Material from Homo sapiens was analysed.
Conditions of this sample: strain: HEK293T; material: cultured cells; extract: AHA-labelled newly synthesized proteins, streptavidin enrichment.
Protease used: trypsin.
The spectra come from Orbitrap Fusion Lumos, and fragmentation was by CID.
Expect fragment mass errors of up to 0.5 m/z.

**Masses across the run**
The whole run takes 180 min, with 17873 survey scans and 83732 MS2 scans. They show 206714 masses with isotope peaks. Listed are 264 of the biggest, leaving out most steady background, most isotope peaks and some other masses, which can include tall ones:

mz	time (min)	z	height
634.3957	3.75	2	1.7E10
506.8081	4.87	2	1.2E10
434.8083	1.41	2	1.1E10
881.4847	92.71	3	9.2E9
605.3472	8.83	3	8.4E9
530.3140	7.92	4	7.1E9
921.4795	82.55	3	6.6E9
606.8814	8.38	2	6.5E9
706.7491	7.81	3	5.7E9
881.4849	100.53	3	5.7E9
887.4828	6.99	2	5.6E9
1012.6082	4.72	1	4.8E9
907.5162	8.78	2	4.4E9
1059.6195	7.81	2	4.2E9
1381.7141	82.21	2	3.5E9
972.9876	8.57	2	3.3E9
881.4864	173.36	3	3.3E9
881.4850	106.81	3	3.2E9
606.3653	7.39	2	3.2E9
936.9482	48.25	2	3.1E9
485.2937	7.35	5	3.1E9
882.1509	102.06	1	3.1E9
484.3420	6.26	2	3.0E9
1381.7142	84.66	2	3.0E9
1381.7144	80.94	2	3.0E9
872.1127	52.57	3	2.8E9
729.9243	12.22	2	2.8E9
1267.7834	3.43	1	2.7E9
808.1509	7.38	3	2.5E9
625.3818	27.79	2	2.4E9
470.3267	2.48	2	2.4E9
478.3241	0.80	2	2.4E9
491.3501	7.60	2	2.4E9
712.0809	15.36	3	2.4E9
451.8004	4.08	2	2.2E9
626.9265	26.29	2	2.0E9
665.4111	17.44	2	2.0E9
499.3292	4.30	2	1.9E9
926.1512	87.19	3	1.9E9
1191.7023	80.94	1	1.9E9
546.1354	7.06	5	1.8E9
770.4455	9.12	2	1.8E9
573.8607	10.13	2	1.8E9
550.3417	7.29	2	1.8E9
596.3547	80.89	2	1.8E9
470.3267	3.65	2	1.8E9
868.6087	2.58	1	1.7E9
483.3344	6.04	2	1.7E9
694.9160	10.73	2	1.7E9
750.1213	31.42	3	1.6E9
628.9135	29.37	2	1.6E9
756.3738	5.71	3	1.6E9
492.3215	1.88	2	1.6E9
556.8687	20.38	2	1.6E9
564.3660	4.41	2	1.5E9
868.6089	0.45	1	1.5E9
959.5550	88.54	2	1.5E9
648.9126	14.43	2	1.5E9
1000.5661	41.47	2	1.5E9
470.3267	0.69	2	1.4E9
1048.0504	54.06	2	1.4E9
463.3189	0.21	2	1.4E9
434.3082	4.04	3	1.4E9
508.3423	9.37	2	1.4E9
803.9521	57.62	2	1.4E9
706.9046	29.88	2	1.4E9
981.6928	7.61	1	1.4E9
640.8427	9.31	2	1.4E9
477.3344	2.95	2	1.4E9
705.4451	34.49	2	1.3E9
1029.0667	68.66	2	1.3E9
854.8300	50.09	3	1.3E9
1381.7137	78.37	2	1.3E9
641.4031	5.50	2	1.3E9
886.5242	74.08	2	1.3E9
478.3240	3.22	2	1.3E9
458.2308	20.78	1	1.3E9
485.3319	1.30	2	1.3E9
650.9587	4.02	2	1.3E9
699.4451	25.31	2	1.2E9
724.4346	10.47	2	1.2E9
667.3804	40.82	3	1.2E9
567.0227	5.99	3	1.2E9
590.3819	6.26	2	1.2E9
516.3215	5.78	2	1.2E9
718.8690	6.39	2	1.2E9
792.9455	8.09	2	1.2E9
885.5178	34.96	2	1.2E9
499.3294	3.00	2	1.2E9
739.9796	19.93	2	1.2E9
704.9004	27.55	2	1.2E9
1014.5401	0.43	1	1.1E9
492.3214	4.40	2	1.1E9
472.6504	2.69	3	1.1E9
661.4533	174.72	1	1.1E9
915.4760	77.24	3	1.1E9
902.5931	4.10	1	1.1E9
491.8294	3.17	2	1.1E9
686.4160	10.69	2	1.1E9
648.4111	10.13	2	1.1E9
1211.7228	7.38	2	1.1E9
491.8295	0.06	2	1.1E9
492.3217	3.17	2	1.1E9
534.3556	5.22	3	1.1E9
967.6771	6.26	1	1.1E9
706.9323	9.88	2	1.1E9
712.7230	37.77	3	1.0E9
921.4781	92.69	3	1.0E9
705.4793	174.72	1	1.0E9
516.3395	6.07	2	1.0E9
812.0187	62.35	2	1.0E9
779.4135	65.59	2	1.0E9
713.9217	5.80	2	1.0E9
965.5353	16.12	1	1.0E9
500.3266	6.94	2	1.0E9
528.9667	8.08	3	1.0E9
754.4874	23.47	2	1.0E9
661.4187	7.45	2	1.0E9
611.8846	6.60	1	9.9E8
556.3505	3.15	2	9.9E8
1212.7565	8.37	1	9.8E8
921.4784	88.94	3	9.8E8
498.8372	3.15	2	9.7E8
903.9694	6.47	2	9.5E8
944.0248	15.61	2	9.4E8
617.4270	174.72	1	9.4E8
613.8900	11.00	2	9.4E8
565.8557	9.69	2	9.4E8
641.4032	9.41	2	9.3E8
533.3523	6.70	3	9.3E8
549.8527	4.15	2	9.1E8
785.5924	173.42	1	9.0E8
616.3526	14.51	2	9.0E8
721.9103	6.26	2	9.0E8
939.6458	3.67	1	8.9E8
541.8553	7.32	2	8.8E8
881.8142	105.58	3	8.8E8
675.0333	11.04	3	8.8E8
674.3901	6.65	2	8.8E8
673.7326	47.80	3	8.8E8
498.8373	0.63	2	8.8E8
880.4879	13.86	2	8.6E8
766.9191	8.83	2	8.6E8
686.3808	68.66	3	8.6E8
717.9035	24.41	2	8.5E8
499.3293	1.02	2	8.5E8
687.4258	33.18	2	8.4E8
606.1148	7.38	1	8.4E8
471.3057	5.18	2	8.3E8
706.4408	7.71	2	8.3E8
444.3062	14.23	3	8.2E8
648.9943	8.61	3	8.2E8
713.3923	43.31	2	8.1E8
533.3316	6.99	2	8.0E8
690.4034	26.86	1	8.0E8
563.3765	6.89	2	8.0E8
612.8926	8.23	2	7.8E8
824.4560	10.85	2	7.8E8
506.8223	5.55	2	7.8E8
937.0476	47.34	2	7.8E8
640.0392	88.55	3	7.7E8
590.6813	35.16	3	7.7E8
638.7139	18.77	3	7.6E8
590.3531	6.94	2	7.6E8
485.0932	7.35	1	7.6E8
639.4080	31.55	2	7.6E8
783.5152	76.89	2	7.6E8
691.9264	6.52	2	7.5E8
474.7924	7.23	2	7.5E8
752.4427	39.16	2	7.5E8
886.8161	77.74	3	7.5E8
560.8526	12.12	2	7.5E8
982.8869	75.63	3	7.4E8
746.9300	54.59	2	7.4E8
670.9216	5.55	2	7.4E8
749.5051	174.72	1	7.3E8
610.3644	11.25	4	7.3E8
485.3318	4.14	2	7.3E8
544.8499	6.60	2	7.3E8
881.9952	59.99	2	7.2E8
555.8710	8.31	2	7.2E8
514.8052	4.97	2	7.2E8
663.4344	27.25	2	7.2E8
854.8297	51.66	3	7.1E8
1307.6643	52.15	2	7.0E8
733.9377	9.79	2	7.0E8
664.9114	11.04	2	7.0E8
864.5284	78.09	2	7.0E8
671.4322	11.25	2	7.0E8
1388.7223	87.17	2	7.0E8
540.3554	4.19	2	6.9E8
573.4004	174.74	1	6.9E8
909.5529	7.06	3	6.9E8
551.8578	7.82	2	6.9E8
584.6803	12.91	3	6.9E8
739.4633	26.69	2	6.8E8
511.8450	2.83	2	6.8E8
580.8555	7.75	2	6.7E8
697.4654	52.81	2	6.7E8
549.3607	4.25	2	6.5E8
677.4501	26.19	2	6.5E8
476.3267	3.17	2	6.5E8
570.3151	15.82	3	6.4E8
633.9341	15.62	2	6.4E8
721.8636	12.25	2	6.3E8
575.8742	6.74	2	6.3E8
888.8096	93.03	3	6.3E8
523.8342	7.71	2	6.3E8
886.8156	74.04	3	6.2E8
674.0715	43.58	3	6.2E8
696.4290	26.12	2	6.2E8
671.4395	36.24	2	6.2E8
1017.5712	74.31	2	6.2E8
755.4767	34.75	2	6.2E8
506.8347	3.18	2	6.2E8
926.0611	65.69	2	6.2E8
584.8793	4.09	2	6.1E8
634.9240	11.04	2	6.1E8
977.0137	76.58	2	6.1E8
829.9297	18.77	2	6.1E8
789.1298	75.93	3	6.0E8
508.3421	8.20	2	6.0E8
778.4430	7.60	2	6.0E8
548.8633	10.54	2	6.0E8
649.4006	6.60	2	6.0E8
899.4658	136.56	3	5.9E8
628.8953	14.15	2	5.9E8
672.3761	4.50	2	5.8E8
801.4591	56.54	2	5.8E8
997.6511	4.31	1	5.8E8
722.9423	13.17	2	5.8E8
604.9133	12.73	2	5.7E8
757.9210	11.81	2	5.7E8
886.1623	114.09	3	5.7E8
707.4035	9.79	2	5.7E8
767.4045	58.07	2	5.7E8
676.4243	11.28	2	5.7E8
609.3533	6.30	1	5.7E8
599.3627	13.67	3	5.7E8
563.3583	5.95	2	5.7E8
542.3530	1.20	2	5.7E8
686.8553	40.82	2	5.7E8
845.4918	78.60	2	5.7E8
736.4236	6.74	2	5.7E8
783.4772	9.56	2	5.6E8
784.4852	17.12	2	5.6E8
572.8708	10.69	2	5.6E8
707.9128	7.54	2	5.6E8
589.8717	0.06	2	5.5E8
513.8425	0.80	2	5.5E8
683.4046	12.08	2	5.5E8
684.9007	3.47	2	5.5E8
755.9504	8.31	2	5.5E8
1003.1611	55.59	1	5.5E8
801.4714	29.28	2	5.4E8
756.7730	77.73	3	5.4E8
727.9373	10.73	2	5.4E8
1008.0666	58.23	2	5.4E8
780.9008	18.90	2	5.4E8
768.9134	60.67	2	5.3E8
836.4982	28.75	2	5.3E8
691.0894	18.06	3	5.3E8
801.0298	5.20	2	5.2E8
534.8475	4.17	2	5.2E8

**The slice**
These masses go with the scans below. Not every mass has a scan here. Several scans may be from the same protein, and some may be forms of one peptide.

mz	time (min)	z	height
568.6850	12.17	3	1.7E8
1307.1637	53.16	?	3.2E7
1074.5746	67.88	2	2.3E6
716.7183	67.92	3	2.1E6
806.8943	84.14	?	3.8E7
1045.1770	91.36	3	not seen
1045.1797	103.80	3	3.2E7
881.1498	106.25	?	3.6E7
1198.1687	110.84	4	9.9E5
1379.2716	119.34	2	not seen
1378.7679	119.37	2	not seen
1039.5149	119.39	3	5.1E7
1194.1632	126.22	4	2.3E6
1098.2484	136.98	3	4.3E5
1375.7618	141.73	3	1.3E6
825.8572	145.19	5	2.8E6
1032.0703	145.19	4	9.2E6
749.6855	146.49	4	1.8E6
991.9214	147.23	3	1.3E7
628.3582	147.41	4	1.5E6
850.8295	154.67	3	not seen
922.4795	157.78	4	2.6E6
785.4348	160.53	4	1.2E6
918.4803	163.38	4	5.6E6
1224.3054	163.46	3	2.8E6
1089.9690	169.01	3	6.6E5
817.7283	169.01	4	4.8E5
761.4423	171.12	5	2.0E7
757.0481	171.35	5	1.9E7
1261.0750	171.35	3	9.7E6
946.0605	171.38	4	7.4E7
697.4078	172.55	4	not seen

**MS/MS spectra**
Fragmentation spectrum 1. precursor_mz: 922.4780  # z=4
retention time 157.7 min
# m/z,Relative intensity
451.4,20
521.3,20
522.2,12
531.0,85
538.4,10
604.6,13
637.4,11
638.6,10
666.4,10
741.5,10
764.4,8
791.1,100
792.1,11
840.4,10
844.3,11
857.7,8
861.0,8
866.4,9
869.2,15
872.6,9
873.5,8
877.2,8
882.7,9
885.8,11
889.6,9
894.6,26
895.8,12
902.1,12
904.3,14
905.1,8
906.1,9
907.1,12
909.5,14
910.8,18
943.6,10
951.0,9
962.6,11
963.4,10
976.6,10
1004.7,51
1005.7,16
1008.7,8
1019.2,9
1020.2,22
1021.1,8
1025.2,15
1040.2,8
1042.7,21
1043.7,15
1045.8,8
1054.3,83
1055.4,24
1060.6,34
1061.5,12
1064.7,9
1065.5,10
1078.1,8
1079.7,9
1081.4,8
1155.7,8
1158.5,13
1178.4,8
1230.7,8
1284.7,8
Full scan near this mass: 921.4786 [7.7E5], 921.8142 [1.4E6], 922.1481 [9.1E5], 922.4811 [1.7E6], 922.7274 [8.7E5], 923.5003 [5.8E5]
Candidate: [+304.2071]-DNNPVVVLENELM[+15.9949]YGVPFEFPPEAQSK[+304.2071]
Match probability: 99%
Other contenders: none close
Peak identities: 451.4 -> y1, 531.0 -> y7 2+, 538.4 -> y2, 604.6 -> y8 2+, 666.4 -> y3, 764.4 -> b11 2+, 791.1 -> y11 2+, 844.3 -> b5, 866.4 -> y5, 869.2 -> y13 2+, 894.6 -> b13 2+, 943.6 -> b6, 1004.7 -> b15 2+, 1042.7 -> b7, 1043.7 -> b7 M+1, 1054.3 -> b16 2+, 1060.6 -> y7, 1061.5 -> y7 M+1, 1155.7 -> b8, 1284.7 -> b9

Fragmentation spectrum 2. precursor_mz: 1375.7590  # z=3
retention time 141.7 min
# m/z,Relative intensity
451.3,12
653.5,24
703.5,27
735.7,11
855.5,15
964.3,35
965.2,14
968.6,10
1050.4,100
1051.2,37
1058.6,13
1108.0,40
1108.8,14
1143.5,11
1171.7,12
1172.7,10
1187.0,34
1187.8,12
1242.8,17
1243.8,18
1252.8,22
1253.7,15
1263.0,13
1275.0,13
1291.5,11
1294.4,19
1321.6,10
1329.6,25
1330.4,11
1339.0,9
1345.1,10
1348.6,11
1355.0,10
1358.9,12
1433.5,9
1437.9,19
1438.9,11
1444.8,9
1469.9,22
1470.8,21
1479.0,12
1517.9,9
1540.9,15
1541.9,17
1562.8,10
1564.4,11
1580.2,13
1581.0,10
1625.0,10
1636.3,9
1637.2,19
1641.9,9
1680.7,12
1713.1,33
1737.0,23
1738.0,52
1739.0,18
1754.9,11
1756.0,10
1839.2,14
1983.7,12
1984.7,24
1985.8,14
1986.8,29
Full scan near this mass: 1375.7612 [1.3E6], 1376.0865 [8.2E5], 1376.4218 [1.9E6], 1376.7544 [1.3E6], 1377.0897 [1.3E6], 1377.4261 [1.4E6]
Candidate: [+304.2071]-PVTTPEEIAQVATISANGDK[+304.2071]EIGNIISDAMK[+304.2071]
Match probability: 99%
Other contenders: none close
Peak identities: 451.3 -> y1, 653.5 -> y3, 703.5 -> b4, 855.5 -> y5, 964.3 -> y12 2+, 968.6 -> y6, 1050.4 -> y14 2+, 1058.6 -> b7, 1171.7 -> b8, 1172.7 -> b8 M+1, 1242.8 -> b9 or y18 2+, 1252.8 -> y9, 1253.7 -> y9 M+1, 1433.5 -> y22-H2O 2+, 1469.9 -> b11, 1470.8 -> b11 M+1, 1540.9 -> b12, 1541.9 -> b12 M+1, 1625.0 -> b13-NH3, 1636.3 -> b26 2+, 1641.9 -> b13, 1737.0 -> b28 2+ or b14-H2O, 1738.0 -> b14-NH3, 1739.0 -> b14-NH3 M+1, 1754.9 -> b14, 1756.0 -> b14 M+1

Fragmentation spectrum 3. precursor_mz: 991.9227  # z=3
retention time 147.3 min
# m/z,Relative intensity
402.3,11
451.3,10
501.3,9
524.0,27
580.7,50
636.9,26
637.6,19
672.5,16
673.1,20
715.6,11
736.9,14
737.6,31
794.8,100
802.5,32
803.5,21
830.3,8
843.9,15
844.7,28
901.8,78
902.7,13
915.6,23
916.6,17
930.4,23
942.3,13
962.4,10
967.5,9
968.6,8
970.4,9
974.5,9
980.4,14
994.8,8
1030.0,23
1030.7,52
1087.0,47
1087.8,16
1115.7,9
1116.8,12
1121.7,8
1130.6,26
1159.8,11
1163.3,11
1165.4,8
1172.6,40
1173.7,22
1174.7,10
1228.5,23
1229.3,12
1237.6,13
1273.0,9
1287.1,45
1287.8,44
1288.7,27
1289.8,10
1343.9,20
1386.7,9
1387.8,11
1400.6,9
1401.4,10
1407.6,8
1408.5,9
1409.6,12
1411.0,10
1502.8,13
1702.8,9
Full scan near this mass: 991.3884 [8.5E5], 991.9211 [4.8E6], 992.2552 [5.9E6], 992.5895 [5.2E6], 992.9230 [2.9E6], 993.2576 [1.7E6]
Candidate: [+304.2071]-K[+304.2071]PLVIIAEDVDGEALSTLVLNR
Match probability: 99%
Other contenders: none close
Peak identities: 402.3 -> y3, 501.3 -> y4, 524.0 -> b4 2+, 580.7 -> b5 2+, 636.9 -> b6 2+, 672.5 -> b7 2+, 715.6 -> y6, 736.9 -> b8 2+, 737.6 -> b1, 794.8 -> b9 2+, 802.5 -> y7, 803.5 -> y7 M+1, 901.8 -> b11 2+, 915.6 -> y8, 930.4 -> b12 2+, 994.8 -> b13 2+, 1087.0 -> b15 2+, 1115.7 -> y10, 1130.6 -> b16 2+, 1159.8 -> b5, 1172.6 -> y11, 1173.7 -> y11 M+1, 1228.5 -> b18-H2O 2+, 1237.6 -> b18 2+, 1273.0 -> b6, 1287.1 -> b19 2+, 1287.8 -> y12, 1288.7 -> y12 M+1, 1343.9 -> b7, 1386.7 -> y13, 1400.6 -> b21 2+

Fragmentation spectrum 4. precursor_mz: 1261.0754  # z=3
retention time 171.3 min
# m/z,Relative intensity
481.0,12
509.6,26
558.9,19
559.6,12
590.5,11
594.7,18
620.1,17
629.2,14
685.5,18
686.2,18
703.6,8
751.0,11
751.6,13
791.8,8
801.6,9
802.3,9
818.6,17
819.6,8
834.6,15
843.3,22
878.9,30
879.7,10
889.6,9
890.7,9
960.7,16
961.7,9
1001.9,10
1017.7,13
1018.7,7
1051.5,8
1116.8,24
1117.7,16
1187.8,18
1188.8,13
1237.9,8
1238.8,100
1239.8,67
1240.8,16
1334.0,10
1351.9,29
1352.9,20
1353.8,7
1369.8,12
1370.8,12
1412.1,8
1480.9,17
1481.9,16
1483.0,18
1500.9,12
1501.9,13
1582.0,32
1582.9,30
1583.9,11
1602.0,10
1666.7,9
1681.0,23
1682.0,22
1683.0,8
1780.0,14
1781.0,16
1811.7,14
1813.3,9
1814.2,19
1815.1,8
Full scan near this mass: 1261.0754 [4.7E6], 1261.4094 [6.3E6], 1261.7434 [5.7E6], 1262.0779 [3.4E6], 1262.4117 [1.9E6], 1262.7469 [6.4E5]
Candidate: [+304.2071]-TALLDAAGVASLLTTAEVVVTEIPK[+304.2071]EEK[+304.2071]
Match probability: 99%
Other contenders: none close
Peak identities: 481.0 -> b7 2+, 590.5 -> b3, 620.1 -> y5 2+, 685.5 -> b4-H2O, 703.6 -> b4, 801.6 -> b14 2+, 818.6 -> b5, 819.6 -> b5 M+1, 889.6 -> b6, 890.7 -> y10 2+, 960.7 -> b7, 961.7 -> b7 M+1, 1001.9 -> b18 2+, 1017.7 -> b8, 1018.7 -> b8 M+1, 1051.5 -> b19 2+, 1116.8 -> b9, 1117.7 -> b9 M+1, 1187.8 -> b10, 1188.8 -> b10 M+1, 1238.8 -> y5, 1239.8 -> y5 M+1, 1351.9 -> y6, 1352.9 -> y6 M+1, 1369.8 -> b12-H2O, 1480.9 -> y7, 1481.9 -> y7 M+1, 1500.9 -> b13, 1501.9 -> b13 M+1, 1582.0 -> y8, 1582.9 -> y8 M+1, 1681.0 -> y9, 1682.0 -> y9 M+1, 1780.0 -> y10, 1781.0 -> y10 M+1

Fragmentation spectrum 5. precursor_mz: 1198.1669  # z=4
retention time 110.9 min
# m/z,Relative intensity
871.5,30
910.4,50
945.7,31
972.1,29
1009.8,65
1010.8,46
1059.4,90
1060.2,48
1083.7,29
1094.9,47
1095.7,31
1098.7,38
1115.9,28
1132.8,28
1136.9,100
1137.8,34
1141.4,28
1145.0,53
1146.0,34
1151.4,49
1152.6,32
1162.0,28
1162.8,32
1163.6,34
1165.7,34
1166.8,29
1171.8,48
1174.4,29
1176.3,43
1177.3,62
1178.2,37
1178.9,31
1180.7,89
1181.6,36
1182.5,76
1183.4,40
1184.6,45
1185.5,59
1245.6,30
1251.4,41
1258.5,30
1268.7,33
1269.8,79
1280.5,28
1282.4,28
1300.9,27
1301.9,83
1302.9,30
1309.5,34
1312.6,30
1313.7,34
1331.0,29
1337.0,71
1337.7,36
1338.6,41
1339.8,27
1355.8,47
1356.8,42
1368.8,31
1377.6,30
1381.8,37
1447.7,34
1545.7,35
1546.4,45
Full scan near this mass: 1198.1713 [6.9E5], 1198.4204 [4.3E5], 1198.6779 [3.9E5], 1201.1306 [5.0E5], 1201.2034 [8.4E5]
Candidate: [+304.2071]-QSK[+304.2071]PVTTPEEIAQVATISANGDK[+304.2071]EIGNIISDAM[+15.9949]K[+304.2071] picked at isotope +1
Match probability: 55%
Other contenders: [+304.2071]-QSK[+304.2071]PVTTPEEIAQVATISAN[+0.9840]GDK[+304.2071]EIGNIISDAM[+15.9949]K[+304.2071] 20%
Peak identities (best match): 871.5 -> y5, 945.7 -> b12 2+, 972.1 -> y12 2+, 1009.8 -> b13 2+, 1174.4 -> b25 3+, 1245.6 -> b18 2+, 1268.7 -> y9, 1280.5 -> b19 2+, 1337.0 -> y20 2+, 1381.8 -> y10, 1447.7 -> b8

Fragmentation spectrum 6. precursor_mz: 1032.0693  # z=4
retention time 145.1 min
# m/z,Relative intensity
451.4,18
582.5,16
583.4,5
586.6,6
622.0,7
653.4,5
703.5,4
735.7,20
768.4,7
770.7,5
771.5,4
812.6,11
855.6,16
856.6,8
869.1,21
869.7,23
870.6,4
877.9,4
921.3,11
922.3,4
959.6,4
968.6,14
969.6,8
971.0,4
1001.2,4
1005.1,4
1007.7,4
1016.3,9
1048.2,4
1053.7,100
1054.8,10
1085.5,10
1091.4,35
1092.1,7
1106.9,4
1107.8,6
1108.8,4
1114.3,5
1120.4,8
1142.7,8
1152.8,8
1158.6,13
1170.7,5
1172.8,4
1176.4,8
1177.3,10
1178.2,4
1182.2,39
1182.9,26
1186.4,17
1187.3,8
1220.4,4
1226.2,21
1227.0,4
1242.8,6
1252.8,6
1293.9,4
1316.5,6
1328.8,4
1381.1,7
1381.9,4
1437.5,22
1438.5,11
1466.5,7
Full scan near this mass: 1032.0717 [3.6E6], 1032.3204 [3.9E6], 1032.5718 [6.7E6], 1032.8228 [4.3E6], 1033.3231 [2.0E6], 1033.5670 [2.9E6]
The same neutral mass as scan 2, at another charge, but 3 min later. Recurring here: that scan's b4, y1, y3, y5, y6 and y9.
Candidate: [+304.2071]-PVTTPEEIAQVATISANGDK[+304.2071]EIGNIISDAMK[+304.2071]
Match probability: 99%
Other contenders: none close
Peak identities: 451.4 -> y1, 582.5 -> y2, 583.4 -> y2 M+1, 653.4 -> y3, 703.5 -> b4, 735.7 -> b11 2+, 768.4 -> y4, 855.6 -> y5, 856.6 -> y5 M+1, 968.6 -> y6, 969.6 -> y6 M+1, 1005.1 -> b17-H2O 2+, 1091.4 -> b19-H2O 2+, 1142.7 -> y16 2+, 1177.3 -> y17-H2O 2+, 1186.4 -> y17 2+, 1252.8 -> y9, 1316.5 -> b20 2+, 1328.8 -> y20 2+, 1381.1 -> b21 2+, 1437.5 -> b22 2+

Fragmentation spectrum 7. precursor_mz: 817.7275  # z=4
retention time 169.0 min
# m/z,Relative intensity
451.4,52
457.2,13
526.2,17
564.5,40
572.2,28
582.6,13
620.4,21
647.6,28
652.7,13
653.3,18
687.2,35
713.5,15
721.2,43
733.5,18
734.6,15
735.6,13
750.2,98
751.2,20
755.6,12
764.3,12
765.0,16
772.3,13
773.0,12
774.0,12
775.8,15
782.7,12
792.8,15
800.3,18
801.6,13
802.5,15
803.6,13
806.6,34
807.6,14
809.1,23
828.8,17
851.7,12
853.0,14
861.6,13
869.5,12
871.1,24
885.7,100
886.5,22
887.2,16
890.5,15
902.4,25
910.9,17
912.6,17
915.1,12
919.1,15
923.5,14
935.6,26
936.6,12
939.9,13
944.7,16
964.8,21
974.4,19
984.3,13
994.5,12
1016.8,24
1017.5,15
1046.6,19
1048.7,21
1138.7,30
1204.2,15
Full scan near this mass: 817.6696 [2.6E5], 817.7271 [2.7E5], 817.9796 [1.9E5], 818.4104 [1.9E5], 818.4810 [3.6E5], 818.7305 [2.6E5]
Candidate: [+304.2071]-NFFPIAGLEFSELPVTSPLGIAVIK[+304.2071]
Match probability: 90%
Other contenders: none close
Peak identities: 451.4 -> y1, 564.5 -> y2, 713.5 -> b3, 721.2 -> b10 2+, 750.2 -> y12 2+, 806.6 -> y13 2+, 871.1 -> y14 2+, 885.7 -> b13 2+, 923.5 -> b5, 994.5 -> b6

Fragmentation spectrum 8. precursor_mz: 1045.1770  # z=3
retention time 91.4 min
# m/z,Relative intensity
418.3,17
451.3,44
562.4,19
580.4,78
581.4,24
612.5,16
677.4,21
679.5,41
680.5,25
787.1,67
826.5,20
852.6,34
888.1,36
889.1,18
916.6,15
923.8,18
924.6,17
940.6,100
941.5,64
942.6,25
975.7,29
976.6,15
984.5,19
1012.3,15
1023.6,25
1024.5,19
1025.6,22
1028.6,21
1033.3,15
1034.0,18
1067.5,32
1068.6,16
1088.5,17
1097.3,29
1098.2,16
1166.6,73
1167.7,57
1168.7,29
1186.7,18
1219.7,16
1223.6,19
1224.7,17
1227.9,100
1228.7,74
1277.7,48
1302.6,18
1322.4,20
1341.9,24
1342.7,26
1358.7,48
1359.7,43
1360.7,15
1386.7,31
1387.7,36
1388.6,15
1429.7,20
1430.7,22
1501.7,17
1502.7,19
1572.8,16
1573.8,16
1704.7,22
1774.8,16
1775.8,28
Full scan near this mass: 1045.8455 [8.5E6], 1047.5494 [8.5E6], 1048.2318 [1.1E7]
Candidate: [+304.2071]-IMQSSSEVGYDAMAGDFVN[+0.9840]M[+15.9949]VEK[+304.2071]
Match probability: 60%
Other contenders: [+304.2071]-IMQSSSEVGYDAMAGDFVNM[+15.9949]VEK[+304.2071] picked at isotope +1 20%
Peak identities (best match): 418.3 -> b1, 451.3 -> y1, 562.4 -> y2-H2O, 580.4 -> y2, 581.4 -> y2 M+1, 612.5 -> b9 2+, 677.4 -> b3, 679.5 -> y3, 787.1 -> b12 2+, 826.5 -> y4, 852.6 -> b13 2+, 888.1 -> b14 2+, 916.6 -> b15 2+, 941.5 -> y5, 942.6 -> y5 M+1, 975.7 -> y15-H2O 2+, 984.5 -> y15 2+, 1023.6 -> y6-NH3, 1024.5 -> y6-NH3 M+1, 1034.0 -> y16 2+, 1067.5 -> b7, 1068.6 -> b7 M+1, 1097.3 -> b18 2+, 1166.6 -> b8, 1167.7 -> b8 M+1, 1223.6 -> b9, 1224.7 -> b9 M+1, 1227.9 -> b20 2+, 1277.7 -> b21 2+, 1302.6 -> y8, 1358.7 -> y22 2+, 1359.7 -> y9, 1360.7 -> y9 M+1, 1386.7 -> b10, 1430.7 -> y10, 1501.7 -> b11, 1502.7 -> b11 M+1, 1572.8 -> b12, 1573.8 -> b12 M+1, 1774.8 -> b14

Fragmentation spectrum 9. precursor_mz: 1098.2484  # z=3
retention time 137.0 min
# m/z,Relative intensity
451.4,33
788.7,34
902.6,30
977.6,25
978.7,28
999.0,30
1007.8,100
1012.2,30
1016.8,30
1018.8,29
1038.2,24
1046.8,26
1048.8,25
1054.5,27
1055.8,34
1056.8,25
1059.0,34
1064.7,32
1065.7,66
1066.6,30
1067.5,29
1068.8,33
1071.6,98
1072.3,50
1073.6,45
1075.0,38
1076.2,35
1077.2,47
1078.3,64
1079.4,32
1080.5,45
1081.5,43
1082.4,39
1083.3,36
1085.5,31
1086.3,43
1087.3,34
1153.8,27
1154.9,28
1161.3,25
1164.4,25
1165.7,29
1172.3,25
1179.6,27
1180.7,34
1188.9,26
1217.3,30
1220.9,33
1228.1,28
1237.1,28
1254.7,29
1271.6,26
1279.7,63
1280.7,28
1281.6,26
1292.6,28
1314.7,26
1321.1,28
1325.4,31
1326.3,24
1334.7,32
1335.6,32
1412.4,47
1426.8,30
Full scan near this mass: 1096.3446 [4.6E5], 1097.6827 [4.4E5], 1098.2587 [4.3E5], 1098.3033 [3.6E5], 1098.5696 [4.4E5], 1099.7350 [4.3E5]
Candidate: [+304.2071]-LMSELVSNGVQIYQFPTDDDTIAK[+304.2071]
Match probability: 90%
Other contenders: none close
Peak identities: 451.4 -> y1, 788.7 -> b12 2+, 977.6 -> b6, 1007.8 -> b15 2+, 1064.7 -> b7, 1164.4 -> b18 2+, 1165.7 -> y8-NH3, 1279.7 -> y9, 1280.7 -> y9 M+1, 1334.7 -> b10, 1335.6 -> b10 M+1, 1426.8 -> y10

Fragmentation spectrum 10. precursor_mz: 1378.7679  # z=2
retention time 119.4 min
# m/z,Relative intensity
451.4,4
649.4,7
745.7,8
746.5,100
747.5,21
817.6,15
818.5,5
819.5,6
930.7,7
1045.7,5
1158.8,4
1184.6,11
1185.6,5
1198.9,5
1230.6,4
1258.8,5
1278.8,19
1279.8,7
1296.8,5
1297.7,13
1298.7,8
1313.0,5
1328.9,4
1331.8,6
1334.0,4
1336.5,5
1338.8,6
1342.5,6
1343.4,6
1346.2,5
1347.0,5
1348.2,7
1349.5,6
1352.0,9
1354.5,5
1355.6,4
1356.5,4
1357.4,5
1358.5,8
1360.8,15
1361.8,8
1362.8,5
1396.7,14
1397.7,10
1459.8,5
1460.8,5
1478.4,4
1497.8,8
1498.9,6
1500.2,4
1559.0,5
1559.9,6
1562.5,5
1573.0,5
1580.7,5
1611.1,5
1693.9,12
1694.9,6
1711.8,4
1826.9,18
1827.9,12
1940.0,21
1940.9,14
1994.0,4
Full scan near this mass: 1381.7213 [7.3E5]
Candidate: [+304.2071]-AQLSDYSDIVTTLDLAPPTK[+304.2071]
Match probability: 99%
Other contenders: none close
Peak identities: 451.4 -> y1, 649.4 -> y3, 746.5 -> y4, 747.5 -> y4 M+1, 817.6 -> y5, 818.5 -> y5 M+1, 819.5 -> b5, 930.7 -> y6, 1045.7 -> y7, 1158.8 -> y8, 1184.6 -> b8, 1185.6 -> b8 M+1, 1297.7 -> b9, 1298.7 -> b9 M+1, 1360.8 -> y10, 1361.8 -> y10 M+1, 1396.7 -> b10, 1397.7 -> b10 M+1, 1459.8 -> y11, 1460.8 -> y11 M+1, 1497.8 -> b11, 1498.9 -> b11 M+1, 1573.0 -> y12, 1580.7 -> b12-H2O, 1693.9 -> b13-H2O, 1711.8 -> b13, 1826.9 -> b14, 1827.9 -> b14 M+1, 1940.0 -> b15, 1940.9 -> b15 M+1, 1994.0 -> b16-NH3

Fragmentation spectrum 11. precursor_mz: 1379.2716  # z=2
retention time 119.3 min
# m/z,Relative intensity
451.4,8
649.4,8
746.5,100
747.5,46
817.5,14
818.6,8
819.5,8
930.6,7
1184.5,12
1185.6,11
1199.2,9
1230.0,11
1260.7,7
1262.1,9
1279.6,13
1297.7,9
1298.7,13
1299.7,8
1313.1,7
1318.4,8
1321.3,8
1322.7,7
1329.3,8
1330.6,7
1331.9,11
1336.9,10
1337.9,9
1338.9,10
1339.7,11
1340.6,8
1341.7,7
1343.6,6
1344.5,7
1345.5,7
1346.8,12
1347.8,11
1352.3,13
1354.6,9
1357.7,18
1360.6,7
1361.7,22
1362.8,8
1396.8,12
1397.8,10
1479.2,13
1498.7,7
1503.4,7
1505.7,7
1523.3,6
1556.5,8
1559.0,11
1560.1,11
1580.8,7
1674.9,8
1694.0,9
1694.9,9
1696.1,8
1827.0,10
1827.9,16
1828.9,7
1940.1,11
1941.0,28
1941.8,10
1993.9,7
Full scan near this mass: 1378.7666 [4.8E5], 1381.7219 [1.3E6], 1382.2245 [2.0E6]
Candidate: [+304.2071]-AQLSDYSDIVTTLDLAPPTK[+304.2071] picked at isotope +1
Match probability: 90%
Other contenders: none close
Peak identities: 451.4 -> y1, 649.4 -> y3, 746.5 -> y4, 747.5 -> y4 M+1, 817.5 -> y5, 818.6 -> y5 M+1, 819.5 -> b5, 930.6 -> y6, 1184.5 -> b8, 1185.6 -> b8 M+1, 1279.6 -> b9-H2O, 1297.7 -> b9, 1396.8 -> b10, 1397.8 -> b10 M+1, 1580.8 -> b12-H2O, 1694.0 -> b13-H2O, 1827.0 -> b14, 1940.1 -> b15, 1993.9 -> b16-NH3

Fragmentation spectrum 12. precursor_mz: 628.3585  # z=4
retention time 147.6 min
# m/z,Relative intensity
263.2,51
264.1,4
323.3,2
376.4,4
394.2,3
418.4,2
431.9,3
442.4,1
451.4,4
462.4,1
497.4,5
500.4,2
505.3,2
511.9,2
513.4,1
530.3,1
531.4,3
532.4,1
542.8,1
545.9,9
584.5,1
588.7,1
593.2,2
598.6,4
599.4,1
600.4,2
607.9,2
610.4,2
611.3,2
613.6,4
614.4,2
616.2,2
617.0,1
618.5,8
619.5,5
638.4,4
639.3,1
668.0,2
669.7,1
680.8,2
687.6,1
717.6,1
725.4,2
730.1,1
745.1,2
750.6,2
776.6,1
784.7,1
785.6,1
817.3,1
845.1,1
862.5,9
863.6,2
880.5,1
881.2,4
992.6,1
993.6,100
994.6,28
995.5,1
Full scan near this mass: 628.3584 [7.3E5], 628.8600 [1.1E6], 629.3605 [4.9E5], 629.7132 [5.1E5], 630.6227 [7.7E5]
Candidate: [+304.2071]-TSPDAFVQLALQLAHYK[+304.2071]
Match probability: 90%
Other contenders: none close
Peak identities: 376.4 -> y3 2+, 451.4 -> y1, 745.1 -> y10 2+

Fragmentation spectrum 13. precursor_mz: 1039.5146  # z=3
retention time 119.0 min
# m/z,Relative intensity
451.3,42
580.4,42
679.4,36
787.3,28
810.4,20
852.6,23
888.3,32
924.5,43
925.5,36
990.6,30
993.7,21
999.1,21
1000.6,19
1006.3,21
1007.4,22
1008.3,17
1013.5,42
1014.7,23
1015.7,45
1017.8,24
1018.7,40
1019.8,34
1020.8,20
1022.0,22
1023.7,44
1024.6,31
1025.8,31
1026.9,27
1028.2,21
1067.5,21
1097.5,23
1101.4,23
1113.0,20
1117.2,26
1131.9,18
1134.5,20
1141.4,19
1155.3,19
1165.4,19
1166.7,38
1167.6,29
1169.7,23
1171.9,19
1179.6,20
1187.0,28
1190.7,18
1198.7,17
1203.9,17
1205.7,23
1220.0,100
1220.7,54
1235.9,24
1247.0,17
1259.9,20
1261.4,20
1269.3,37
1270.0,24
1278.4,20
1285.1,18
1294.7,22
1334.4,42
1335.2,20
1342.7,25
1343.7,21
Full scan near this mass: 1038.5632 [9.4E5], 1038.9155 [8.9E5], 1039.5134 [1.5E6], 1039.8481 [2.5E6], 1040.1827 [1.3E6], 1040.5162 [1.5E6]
Candidate: [+304.2071]-IMQSSSEVGYDAMAGDFVNMVEK[+304.2071]
Match probability: 90%
Other contenders: none close
Peak identities: 451.3 -> y1, 580.4 -> y2, 679.4 -> y3, 810.4 -> y4, 852.6 -> b13 2+, 888.3 -> b14 2+, 924.5 -> y5, 1023.7 -> y6, 1024.6 -> y6 M+1, 1025.8 -> y16 2+, 1067.5 -> b7, 1166.7 -> b8, 1167.6 -> b8 M+1, 1205.7 -> b9-H2O, 1220.0 -> b20 2+, 1220.7 -> y20 2+, 1269.3 -> b21 2+, 1342.7 -> y9, 1343.7 -> y9 M+1

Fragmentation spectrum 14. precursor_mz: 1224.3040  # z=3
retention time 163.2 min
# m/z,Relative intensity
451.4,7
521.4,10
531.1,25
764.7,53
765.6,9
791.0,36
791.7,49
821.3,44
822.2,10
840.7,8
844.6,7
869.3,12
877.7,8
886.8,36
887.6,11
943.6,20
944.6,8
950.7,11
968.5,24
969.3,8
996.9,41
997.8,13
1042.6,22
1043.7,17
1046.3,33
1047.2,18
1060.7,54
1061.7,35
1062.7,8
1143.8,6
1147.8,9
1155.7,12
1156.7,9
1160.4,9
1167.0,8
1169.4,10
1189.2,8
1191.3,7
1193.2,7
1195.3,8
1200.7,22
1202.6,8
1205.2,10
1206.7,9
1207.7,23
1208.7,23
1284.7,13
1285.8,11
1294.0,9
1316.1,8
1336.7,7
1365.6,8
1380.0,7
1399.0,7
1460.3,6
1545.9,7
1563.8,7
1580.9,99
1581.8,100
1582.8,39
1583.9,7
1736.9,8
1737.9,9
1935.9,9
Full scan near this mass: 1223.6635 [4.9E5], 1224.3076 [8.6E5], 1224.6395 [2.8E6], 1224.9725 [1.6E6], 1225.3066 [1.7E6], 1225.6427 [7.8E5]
Relative to scan 1, this peptide measures about 15.99 Da lighter. The peaks in common include that scan's b8, b9, b11 2+, y1, y7, y7 2+, y11 2+ and y13 2+. Shifted by that mass, divided by the ion's charge: that scan's b13 2+ to 886.8, b15 2+ to 996.9, b16 2+ to 1046.3.
Candidate: [+304.2071]-DNNPVVVLENELMYGVPFEFPPEAQSK[+304.2071]
Match probability: 99%
Other contenders: none close
Peak identities: 451.4 -> y1, 521.4 -> y2-NH3, 531.1 -> y7 2+, 764.7 -> b11 2+, 791.0 -> y11 2+, 840.7 -> y12 2+, 844.6 -> b5, 869.3 -> y13 2+, 877.7 -> b13-H2O 2+, 886.8 -> b13 2+, 943.6 -> b6, 944.6 -> b6 M+1, 950.7 -> y14 2+, 996.9 -> b15 2+, 1042.6 -> b7, 1043.7 -> b7 M+1, 1046.3 -> b16 2+, 1060.7 -> y7, 1061.7 -> y7 M+1, 1155.7 -> b8, 1156.7 -> b8 M+1, 1207.7 -> y8, 1284.7 -> b9, 1285.8 -> b9 M+1, 1336.7 -> y9, 1399.0 -> b10, 1563.8 -> y11-NH3, 1580.9 -> y11, 1581.8 -> y11 M+1, 1736.9 -> y13, 1737.9 -> y13 M+1

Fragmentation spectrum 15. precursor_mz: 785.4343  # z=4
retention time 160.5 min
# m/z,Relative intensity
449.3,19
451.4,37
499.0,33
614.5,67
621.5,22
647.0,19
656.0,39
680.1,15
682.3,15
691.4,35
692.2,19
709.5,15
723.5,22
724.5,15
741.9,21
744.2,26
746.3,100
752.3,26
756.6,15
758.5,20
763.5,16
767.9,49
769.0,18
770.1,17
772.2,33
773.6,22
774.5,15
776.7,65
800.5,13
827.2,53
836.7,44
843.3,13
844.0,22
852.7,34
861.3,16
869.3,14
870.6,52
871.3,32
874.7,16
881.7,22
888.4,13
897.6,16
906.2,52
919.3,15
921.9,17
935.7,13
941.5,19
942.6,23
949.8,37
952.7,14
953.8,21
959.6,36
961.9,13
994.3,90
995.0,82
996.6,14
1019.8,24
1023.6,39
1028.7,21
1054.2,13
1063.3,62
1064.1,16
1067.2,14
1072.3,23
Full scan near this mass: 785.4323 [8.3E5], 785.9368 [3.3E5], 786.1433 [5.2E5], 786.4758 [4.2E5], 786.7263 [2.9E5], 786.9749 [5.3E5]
Candidate: [+304.2071]-VPIPWVSGTSASTPVFGGILSLINEHR
Match probability: 90%
Other contenders: none close
Peak identities: 614.5 -> b3, 776.7 -> y14 2+, 827.2 -> y15 2+, 843.3 -> b14 2+, 870.6 -> y16 2+, 897.6 -> b5, 906.2 -> y17 2+, 949.8 -> y18 2+, 995.0 -> b17 2+, 996.6 -> b6, 1028.7 -> y20 2+, 1072.3 -> y21 2+

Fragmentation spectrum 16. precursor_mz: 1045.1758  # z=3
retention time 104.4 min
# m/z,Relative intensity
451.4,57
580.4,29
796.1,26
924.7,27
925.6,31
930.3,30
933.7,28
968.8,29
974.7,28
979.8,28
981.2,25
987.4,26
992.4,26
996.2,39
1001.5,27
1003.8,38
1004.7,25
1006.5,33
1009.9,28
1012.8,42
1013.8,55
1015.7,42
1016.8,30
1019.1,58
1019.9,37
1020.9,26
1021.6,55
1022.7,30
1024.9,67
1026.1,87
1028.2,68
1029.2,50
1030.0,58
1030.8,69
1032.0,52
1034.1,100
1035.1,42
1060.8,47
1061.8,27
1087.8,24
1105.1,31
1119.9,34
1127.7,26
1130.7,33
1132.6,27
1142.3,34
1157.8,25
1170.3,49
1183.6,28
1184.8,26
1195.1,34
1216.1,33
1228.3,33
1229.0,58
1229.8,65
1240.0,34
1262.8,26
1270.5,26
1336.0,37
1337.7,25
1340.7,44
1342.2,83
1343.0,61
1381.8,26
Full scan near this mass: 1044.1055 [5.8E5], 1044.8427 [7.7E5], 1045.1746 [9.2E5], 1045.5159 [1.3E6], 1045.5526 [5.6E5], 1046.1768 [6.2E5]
Candidate: [+304.2071]-IM[+15.9949]Q[+0.9840]SSSEVGYDAMAGDFVNMVEK[+304.2071]
Match probability: 25%
Other contenders: [+304.2071]-IMQSSSEVGYDAM[+15.9949]AGDFVN[+0.9840]MVEK[+304.2071] 15%; [+304.2071]-IM[+15.9949]QSSSEVGYDAMAGDFVN[+0.9840]MVEK[+304.2071] 10%; [+304.2071]-IM[+15.9949]QSSSEVGYDAMAGDFVNMVEK[+304.2071] picked at isotope +1 10%
Peak identities (best match): 451.4 -> y1, 580.4 -> y2, 924.7 -> b15 2+ or y5, 1170.3 -> y7, 1183.6 -> b8, 1228.3 -> b20 2+, 1342.2 -> b22 2+

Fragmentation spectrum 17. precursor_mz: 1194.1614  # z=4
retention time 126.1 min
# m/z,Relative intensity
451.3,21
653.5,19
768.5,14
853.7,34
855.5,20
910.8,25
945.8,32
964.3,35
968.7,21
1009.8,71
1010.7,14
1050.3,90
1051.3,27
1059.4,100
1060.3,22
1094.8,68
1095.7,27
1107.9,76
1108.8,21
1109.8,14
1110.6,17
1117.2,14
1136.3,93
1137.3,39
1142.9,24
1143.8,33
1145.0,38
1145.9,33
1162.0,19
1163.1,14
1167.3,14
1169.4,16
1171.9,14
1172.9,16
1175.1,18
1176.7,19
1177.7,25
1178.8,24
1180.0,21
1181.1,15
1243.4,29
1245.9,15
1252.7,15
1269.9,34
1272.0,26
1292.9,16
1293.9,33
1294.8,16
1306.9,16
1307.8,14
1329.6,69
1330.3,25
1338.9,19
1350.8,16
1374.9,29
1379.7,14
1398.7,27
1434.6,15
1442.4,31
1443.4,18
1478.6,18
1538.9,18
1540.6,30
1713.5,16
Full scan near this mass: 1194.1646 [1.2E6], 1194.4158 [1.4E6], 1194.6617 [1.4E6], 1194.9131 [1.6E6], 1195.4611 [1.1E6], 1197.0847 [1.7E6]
Against scan 2, this peptide measures about 648.36 Da heavier. Shared peaks include that scan's y1, y3, y5, y6, y9, y12 2+ and y14 2+.
Candidate: [+304.2071]-QSK[+304.2071]PVTTPEEIAQVATISAN[+0.9840]GDK[+304.2071]EIGNIISDAMK[+304.2071]
Match probability: 70%
Other contenders: [+304.2071]-QSK[+304.2071]PVTTPEEIAQ[+0.9840]VATISANGDK[+304.2071]EIGNIISDAMK[+304.2071] 5%
Peak identities (best match): 451.3 -> y1, 653.5 -> y3, 768.5 -> y4, 853.7 -> b10 2+, 855.5 -> y5, 945.8 -> b12 2+, 964.3 -> y12 2+, 968.7 -> y6, 1009.8 -> b13 2+, 1050.3 -> y14 2+, 1059.4 -> b14 2+, 1094.8 -> b15 2+, 1107.9 -> y15 2+, 1145.0 -> b16 2+, 1177.7 -> y8-H2O or y17-H2O 2+, 1243.4 -> y18 2+, 1252.7 -> y9, 1293.9 -> y19 2+, 1329.6 -> y20 2+, 1350.8 -> b7, 1478.6 -> y23 2+

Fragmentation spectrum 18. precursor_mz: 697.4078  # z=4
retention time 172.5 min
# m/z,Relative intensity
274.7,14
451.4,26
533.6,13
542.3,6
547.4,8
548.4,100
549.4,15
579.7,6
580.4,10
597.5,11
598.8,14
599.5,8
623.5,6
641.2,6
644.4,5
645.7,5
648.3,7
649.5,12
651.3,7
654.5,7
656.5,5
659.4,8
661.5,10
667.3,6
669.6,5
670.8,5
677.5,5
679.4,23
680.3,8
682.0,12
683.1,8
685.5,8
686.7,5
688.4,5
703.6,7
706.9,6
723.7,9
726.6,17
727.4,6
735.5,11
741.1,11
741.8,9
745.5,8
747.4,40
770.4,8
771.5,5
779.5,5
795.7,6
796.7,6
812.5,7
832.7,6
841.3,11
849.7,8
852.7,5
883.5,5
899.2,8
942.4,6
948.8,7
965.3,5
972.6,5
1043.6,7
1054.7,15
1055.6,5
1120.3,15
Candidate: TALLDAAGVASLLTTAEVVVTEIPK[+304.2071]
Match probability: 90%
Other contenders: none close
Peak identities: 274.7 -> y2 2+, 451.4 -> y1, 533.6 -> b12-H2O 2+, 542.3 -> b12 2+, 548.4 -> y2, 549.4 -> y2 M+1, 598.8 -> b13 2+, 644.4 -> y3-NH3, 649.5 -> b14 2+, 656.5 -> b7, 661.5 -> y3, 726.6 -> b16-H2O 2+, 735.5 -> b16 2+, 812.5 -> b9, 849.7 -> b18 2+, 852.7 -> y13 2+, 883.5 -> b10, 899.2 -> b19 2+, 948.8 -> b20 2+, 972.6 -> y6-H2O, 1054.7 -> b22-H2O 2+, 1120.3 -> b23 2+

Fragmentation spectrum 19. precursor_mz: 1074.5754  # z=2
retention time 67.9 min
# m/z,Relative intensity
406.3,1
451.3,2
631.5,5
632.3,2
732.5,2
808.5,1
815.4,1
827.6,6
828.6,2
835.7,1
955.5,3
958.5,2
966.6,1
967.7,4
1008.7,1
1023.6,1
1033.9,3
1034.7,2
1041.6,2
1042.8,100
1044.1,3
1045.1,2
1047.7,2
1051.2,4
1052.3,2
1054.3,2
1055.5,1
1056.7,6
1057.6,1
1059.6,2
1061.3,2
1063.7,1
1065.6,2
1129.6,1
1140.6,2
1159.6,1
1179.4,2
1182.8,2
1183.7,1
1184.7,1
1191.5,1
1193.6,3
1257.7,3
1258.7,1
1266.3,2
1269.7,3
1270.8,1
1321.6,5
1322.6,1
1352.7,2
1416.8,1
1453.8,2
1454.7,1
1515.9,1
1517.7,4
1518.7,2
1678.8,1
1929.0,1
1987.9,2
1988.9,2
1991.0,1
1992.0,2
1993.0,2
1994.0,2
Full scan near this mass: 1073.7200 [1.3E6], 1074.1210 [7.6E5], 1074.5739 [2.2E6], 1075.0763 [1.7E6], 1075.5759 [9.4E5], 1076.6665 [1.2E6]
Candidate: [+304.2071]-TYYM[+15.9949]SGGLQPVPIVFR
Match probability: 90%
Other contenders: none close
Peak identities: 631.5 -> y5, 632.3 -> y5 M+1, 732.5 -> b3, 827.6 -> y7, 828.6 -> y7 M+1, 955.5 -> y8, 1065.6 -> precursor-H2O 2+, 1182.8 -> y11, 1183.7 -> y11 M+1, 1193.6 -> b8, 1269.7 -> y12, 1270.8 -> y12 M+1, 1321.6 -> b9, 1322.6 -> b9 M+1, 1517.7 -> b11, 1518.7 -> b11 M+1

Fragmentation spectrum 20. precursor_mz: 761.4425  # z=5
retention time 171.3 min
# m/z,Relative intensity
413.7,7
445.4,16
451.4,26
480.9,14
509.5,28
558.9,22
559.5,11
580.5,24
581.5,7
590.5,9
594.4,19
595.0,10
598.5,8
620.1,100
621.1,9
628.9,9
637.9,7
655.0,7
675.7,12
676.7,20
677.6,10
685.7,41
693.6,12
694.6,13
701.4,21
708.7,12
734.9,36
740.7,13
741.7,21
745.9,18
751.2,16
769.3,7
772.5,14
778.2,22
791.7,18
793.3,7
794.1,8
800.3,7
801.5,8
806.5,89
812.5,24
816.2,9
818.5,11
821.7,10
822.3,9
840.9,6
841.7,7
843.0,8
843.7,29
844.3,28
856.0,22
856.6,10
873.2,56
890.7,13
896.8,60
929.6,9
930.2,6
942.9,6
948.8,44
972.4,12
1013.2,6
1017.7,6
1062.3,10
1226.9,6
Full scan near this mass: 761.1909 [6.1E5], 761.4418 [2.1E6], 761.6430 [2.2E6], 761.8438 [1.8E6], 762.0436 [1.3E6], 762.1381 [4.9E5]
Against scan 4, the neutral mass is about 21.97 Da heavier. Recurring here: that scan's b3, b5, b8, b14 2+ and y5 2+. Shifted by that mass, divided by the ion's charge: that scan's b19 2+ to 1062.3.
Candidate: [+304.2071]-TALLDAAGVASLLTTAEVVVTEIPK[+304.2071]EEK[+304.2071], carrying a sodium ion in place of a proton (+21.982 Da) at an undetermined site
Match probability: 90%
Other contenders: none close
Peak identities: 451.4 -> y1, 580.5 -> y2, 581.5 -> y2 M+1, 590.5 -> b3, 620.1 -> y5 2+, 676.7 -> y6 2+, 734.9 -> y14 3+, 791.7 -> y8 2+, 801.5 -> b14 2+, 806.5 -> y16 3+, 818.5 -> b5, 840.9 -> y9 2+, 843.0 -> b15-H2O 2+, 873.2 -> y18 3+, 890.7 -> y10 2+ or y19-H2O 3+, 896.8 -> y19 3+, 948.8 -> y21 3+, 972.4 -> y22 3+, 1017.7 -> b8, 1062.3 -> b19 2+, 1226.9 -> b22 2+

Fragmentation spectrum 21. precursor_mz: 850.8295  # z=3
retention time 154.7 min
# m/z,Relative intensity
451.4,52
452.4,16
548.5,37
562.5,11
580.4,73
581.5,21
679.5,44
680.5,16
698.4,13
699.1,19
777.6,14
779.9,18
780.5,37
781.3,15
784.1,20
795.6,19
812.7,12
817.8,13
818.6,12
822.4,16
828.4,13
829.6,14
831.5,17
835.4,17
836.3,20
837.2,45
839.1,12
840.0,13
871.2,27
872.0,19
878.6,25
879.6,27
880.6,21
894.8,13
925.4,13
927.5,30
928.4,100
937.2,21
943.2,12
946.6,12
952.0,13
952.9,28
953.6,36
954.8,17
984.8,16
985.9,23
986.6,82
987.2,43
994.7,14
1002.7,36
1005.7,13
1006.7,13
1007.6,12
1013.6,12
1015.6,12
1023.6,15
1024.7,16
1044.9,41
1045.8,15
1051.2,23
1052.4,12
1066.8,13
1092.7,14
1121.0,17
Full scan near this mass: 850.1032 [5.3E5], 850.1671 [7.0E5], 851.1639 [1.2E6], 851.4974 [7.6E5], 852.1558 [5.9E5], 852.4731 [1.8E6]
Candidate: [+304.2071]-LIYTPIFNEYISLVEK[+304.2071]
Match probability: 99%
Other contenders: none close
Peak identities: 451.4 -> y1, 452.4 -> y1 M+1, 562.5 -> y2-H2O, 580.4 -> y2, 581.5 -> y2 M+1, 679.5 -> y3, 680.5 -> y3 M+1, 698.4 -> b9 2+, 777.6 -> b4-H2O, 779.9 -> b10 2+, 795.6 -> b4, 878.6 -> y12 2+, 879.6 -> y5, 986.6 -> b14 2+, 1005.7 -> b6

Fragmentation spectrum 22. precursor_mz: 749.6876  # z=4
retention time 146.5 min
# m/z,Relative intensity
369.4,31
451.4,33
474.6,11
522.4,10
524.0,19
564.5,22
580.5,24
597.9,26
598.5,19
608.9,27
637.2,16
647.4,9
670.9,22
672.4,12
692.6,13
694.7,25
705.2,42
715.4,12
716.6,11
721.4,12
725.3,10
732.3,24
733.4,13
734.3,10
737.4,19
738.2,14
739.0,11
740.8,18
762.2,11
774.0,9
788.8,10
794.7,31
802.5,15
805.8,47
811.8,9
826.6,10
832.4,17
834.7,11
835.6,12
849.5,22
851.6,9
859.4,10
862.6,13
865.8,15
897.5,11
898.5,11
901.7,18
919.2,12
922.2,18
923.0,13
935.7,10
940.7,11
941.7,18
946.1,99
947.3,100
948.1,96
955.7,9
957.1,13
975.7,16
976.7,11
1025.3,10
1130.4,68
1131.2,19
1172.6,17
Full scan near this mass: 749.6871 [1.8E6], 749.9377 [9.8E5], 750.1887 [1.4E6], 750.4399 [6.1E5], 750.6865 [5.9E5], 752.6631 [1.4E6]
Relative to scan 3, the neutral mass is about 21.98 Da heavier. Shared peaks include that scan's b1, b4 2+, b5 2+, b7 2+, b9 2+, b11 2+, y6 and y7.
Candidate: [+304.2071]-K[+304.2071]PLVIIAEDVDGEALSTLVLNR and a sodium ion in place of a proton (+21.982 Da), position not fixed by the fragments
Match probability: 90%
Other contenders: none close
Peak identities: 369.4 -> b1 2+, 524.0 -> b4 2+, 580.5 -> b5 2+, 597.9 -> y11 2+, 672.4 -> b7 2+, 705.2 -> y13 2+, 715.4 -> y6, 737.4 -> b1, 762.2 -> y14 2+, 794.7 -> b9 2+, 802.5 -> y7, 862.6 -> y16 2+, 901.7 -> b11 2+, 919.2 -> y17 2+, 975.7 -> y18 2+, 1025.3 -> y19 2+, 1130.4 -> y21 2+

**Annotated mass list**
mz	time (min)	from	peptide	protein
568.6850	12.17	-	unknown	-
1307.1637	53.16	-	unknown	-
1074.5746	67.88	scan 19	[+304.2071]-TYYM[+15.9949]SGGLQPVPIVFR	PDHB
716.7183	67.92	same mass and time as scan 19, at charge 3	[+304.2071]-TYYM[+15.9949]SGGLQPVPIVFR	PDHB
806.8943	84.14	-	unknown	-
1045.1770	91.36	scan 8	[+304.2071]-IMQSSSEVGYDAMAGDFVN[+0.9840]M[+15.9949]VEK[+304.2071] (uncertain)	HSPD1, if the peptide is right
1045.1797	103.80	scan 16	[+304.2071]-IM[+15.9949]Q[+0.9840]SSSEVGYDAMAGDFVNMVEK[+304.2071] (only a guess)	HSPD1, if the peptide is right
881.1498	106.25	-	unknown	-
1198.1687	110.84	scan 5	[+304.2071]-QSK[+304.2071]PVTTPEEIAQVATISANGDK[+304.2071]EIGNIISDAM[+15.9949]K[+304.2071] picked at isotope +1 (uncertain)	HSPD1, if the peptide is right
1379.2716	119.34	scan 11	[+304.2071]-AQLSDYSDIVTTLDLAPPTK[+304.2071] picked at isotope +1	RAD21
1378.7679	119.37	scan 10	[+304.2071]-AQLSDYSDIVTTLDLAPPTK[+304.2071]	RAD21
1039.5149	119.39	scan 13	[+304.2071]-IMQSSSEVGYDAMAGDFVNMVEK[+304.2071]	HSPD1
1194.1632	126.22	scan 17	[+304.2071]-QSK[+304.2071]PVTTPEEIAQVATISAN[+0.9840]GDK[+304.2071]EIGNIISDAMK[+304.2071] (uncertain)	HSPD1, if the peptide is right
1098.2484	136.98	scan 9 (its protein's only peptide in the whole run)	[+304.2071]-LMSELVSNGVQIYQFPTDDDTIAK[+304.2071]	SEPTIN10 (rests on one peptide)
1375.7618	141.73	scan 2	[+304.2071]-PVTTPEEIAQVATISANGDK[+304.2071]EIGNIISDAMK[+304.2071]	HSPD1
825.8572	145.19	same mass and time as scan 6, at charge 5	[+304.2071]-PVTTPEEIAQVATISANGDK[+304.2071]EIGNIISDAMK[+304.2071]	HSPD1
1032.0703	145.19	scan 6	[+304.2071]-PVTTPEEIAQVATISANGDK[+304.2071]EIGNIISDAMK[+304.2071]	HSPD1
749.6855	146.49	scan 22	[+304.2071]-K[+304.2071]PLVIIAEDVDGEALSTLVLNR, carrying a sodium ion in place of a proton (+21.982 Da) at an undetermined site	HSPD1
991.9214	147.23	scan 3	[+304.2071]-K[+304.2071]PLVIIAEDVDGEALSTLVLNR	HSPD1
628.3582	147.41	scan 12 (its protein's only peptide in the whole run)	[+304.2071]-TSPDAFVQLALQLAHYK[+304.2071]	CPT1A (rests on one peptide)
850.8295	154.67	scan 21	[+304.2071]-LIYTPIFNEYISLVEK[+304.2071]	ARL2BP
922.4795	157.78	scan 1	[+304.2071]-DNNPVVVLENELM[+15.9949]YGVPFEFPPEAQSK[+304.2071]	PDHB
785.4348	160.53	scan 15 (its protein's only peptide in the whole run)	[+304.2071]-VPIPWVSGTSASTPVFGGILSLINEHR	TPP1 (rests on one peptide)
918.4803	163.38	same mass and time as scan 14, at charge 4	[+304.2071]-DNNPVVVLENELMYGVPFEFPPEAQSK[+304.2071]	PDHB
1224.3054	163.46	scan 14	[+304.2071]-DNNPVVVLENELMYGVPFEFPPEAQSK[+304.2071]	PDHB
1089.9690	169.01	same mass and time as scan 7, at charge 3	[+304.2071]-NFFPIAGLEFSELPVTSPLGIAVIK[+304.2071]	DMXL2
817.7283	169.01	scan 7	[+304.2071]-NFFPIAGLEFSELPVTSPLGIAVIK[+304.2071]	DMXL2
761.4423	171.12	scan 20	[+304.2071]-TALLDAAGVASLLTTAEVVVTEIPK[+304.2071]EEK[+304.2071], carrying a sodium ion in place of a proton (+21.982 Da) at an undetermined site	HSPD1
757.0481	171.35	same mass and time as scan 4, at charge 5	[+304.2071]-TALLDAAGVASLLTTAEVVVTEIPK[+304.2071]EEK[+304.2071]	HSPD1
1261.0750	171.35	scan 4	[+304.2071]-TALLDAAGVASLLTTAEVVVTEIPK[+304.2071]EEK[+304.2071]	HSPD1
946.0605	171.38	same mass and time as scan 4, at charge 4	[+304.2071]-TALLDAAGVASLLTTAEVVVTEIPK[+304.2071]EEK[+304.2071]	HSPD1
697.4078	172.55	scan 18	TALLDAAGVASLLTTAEVVVTEIPK[+304.2071]	HSPD1

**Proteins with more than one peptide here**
- Scans 1, 14 and 19: 2 peptides of Pyruvate dehydrogenase E1 component subunit beta, mitochondrial (PDHB, P11177). These scans cover residues 130-145 and 193-219 of its 359 residues.
- Scans 2, 3, 4, 6, 13, 18, 20 and 22: 5 peptides of 60 kDa heat shock protein, mitochondrial (HSPD1, P10809). These scans cover residues 161-191, 269-290, 494-516 and 527-554 of its 573 residues. Scans 5, 8, 16 and 17 may belong here too.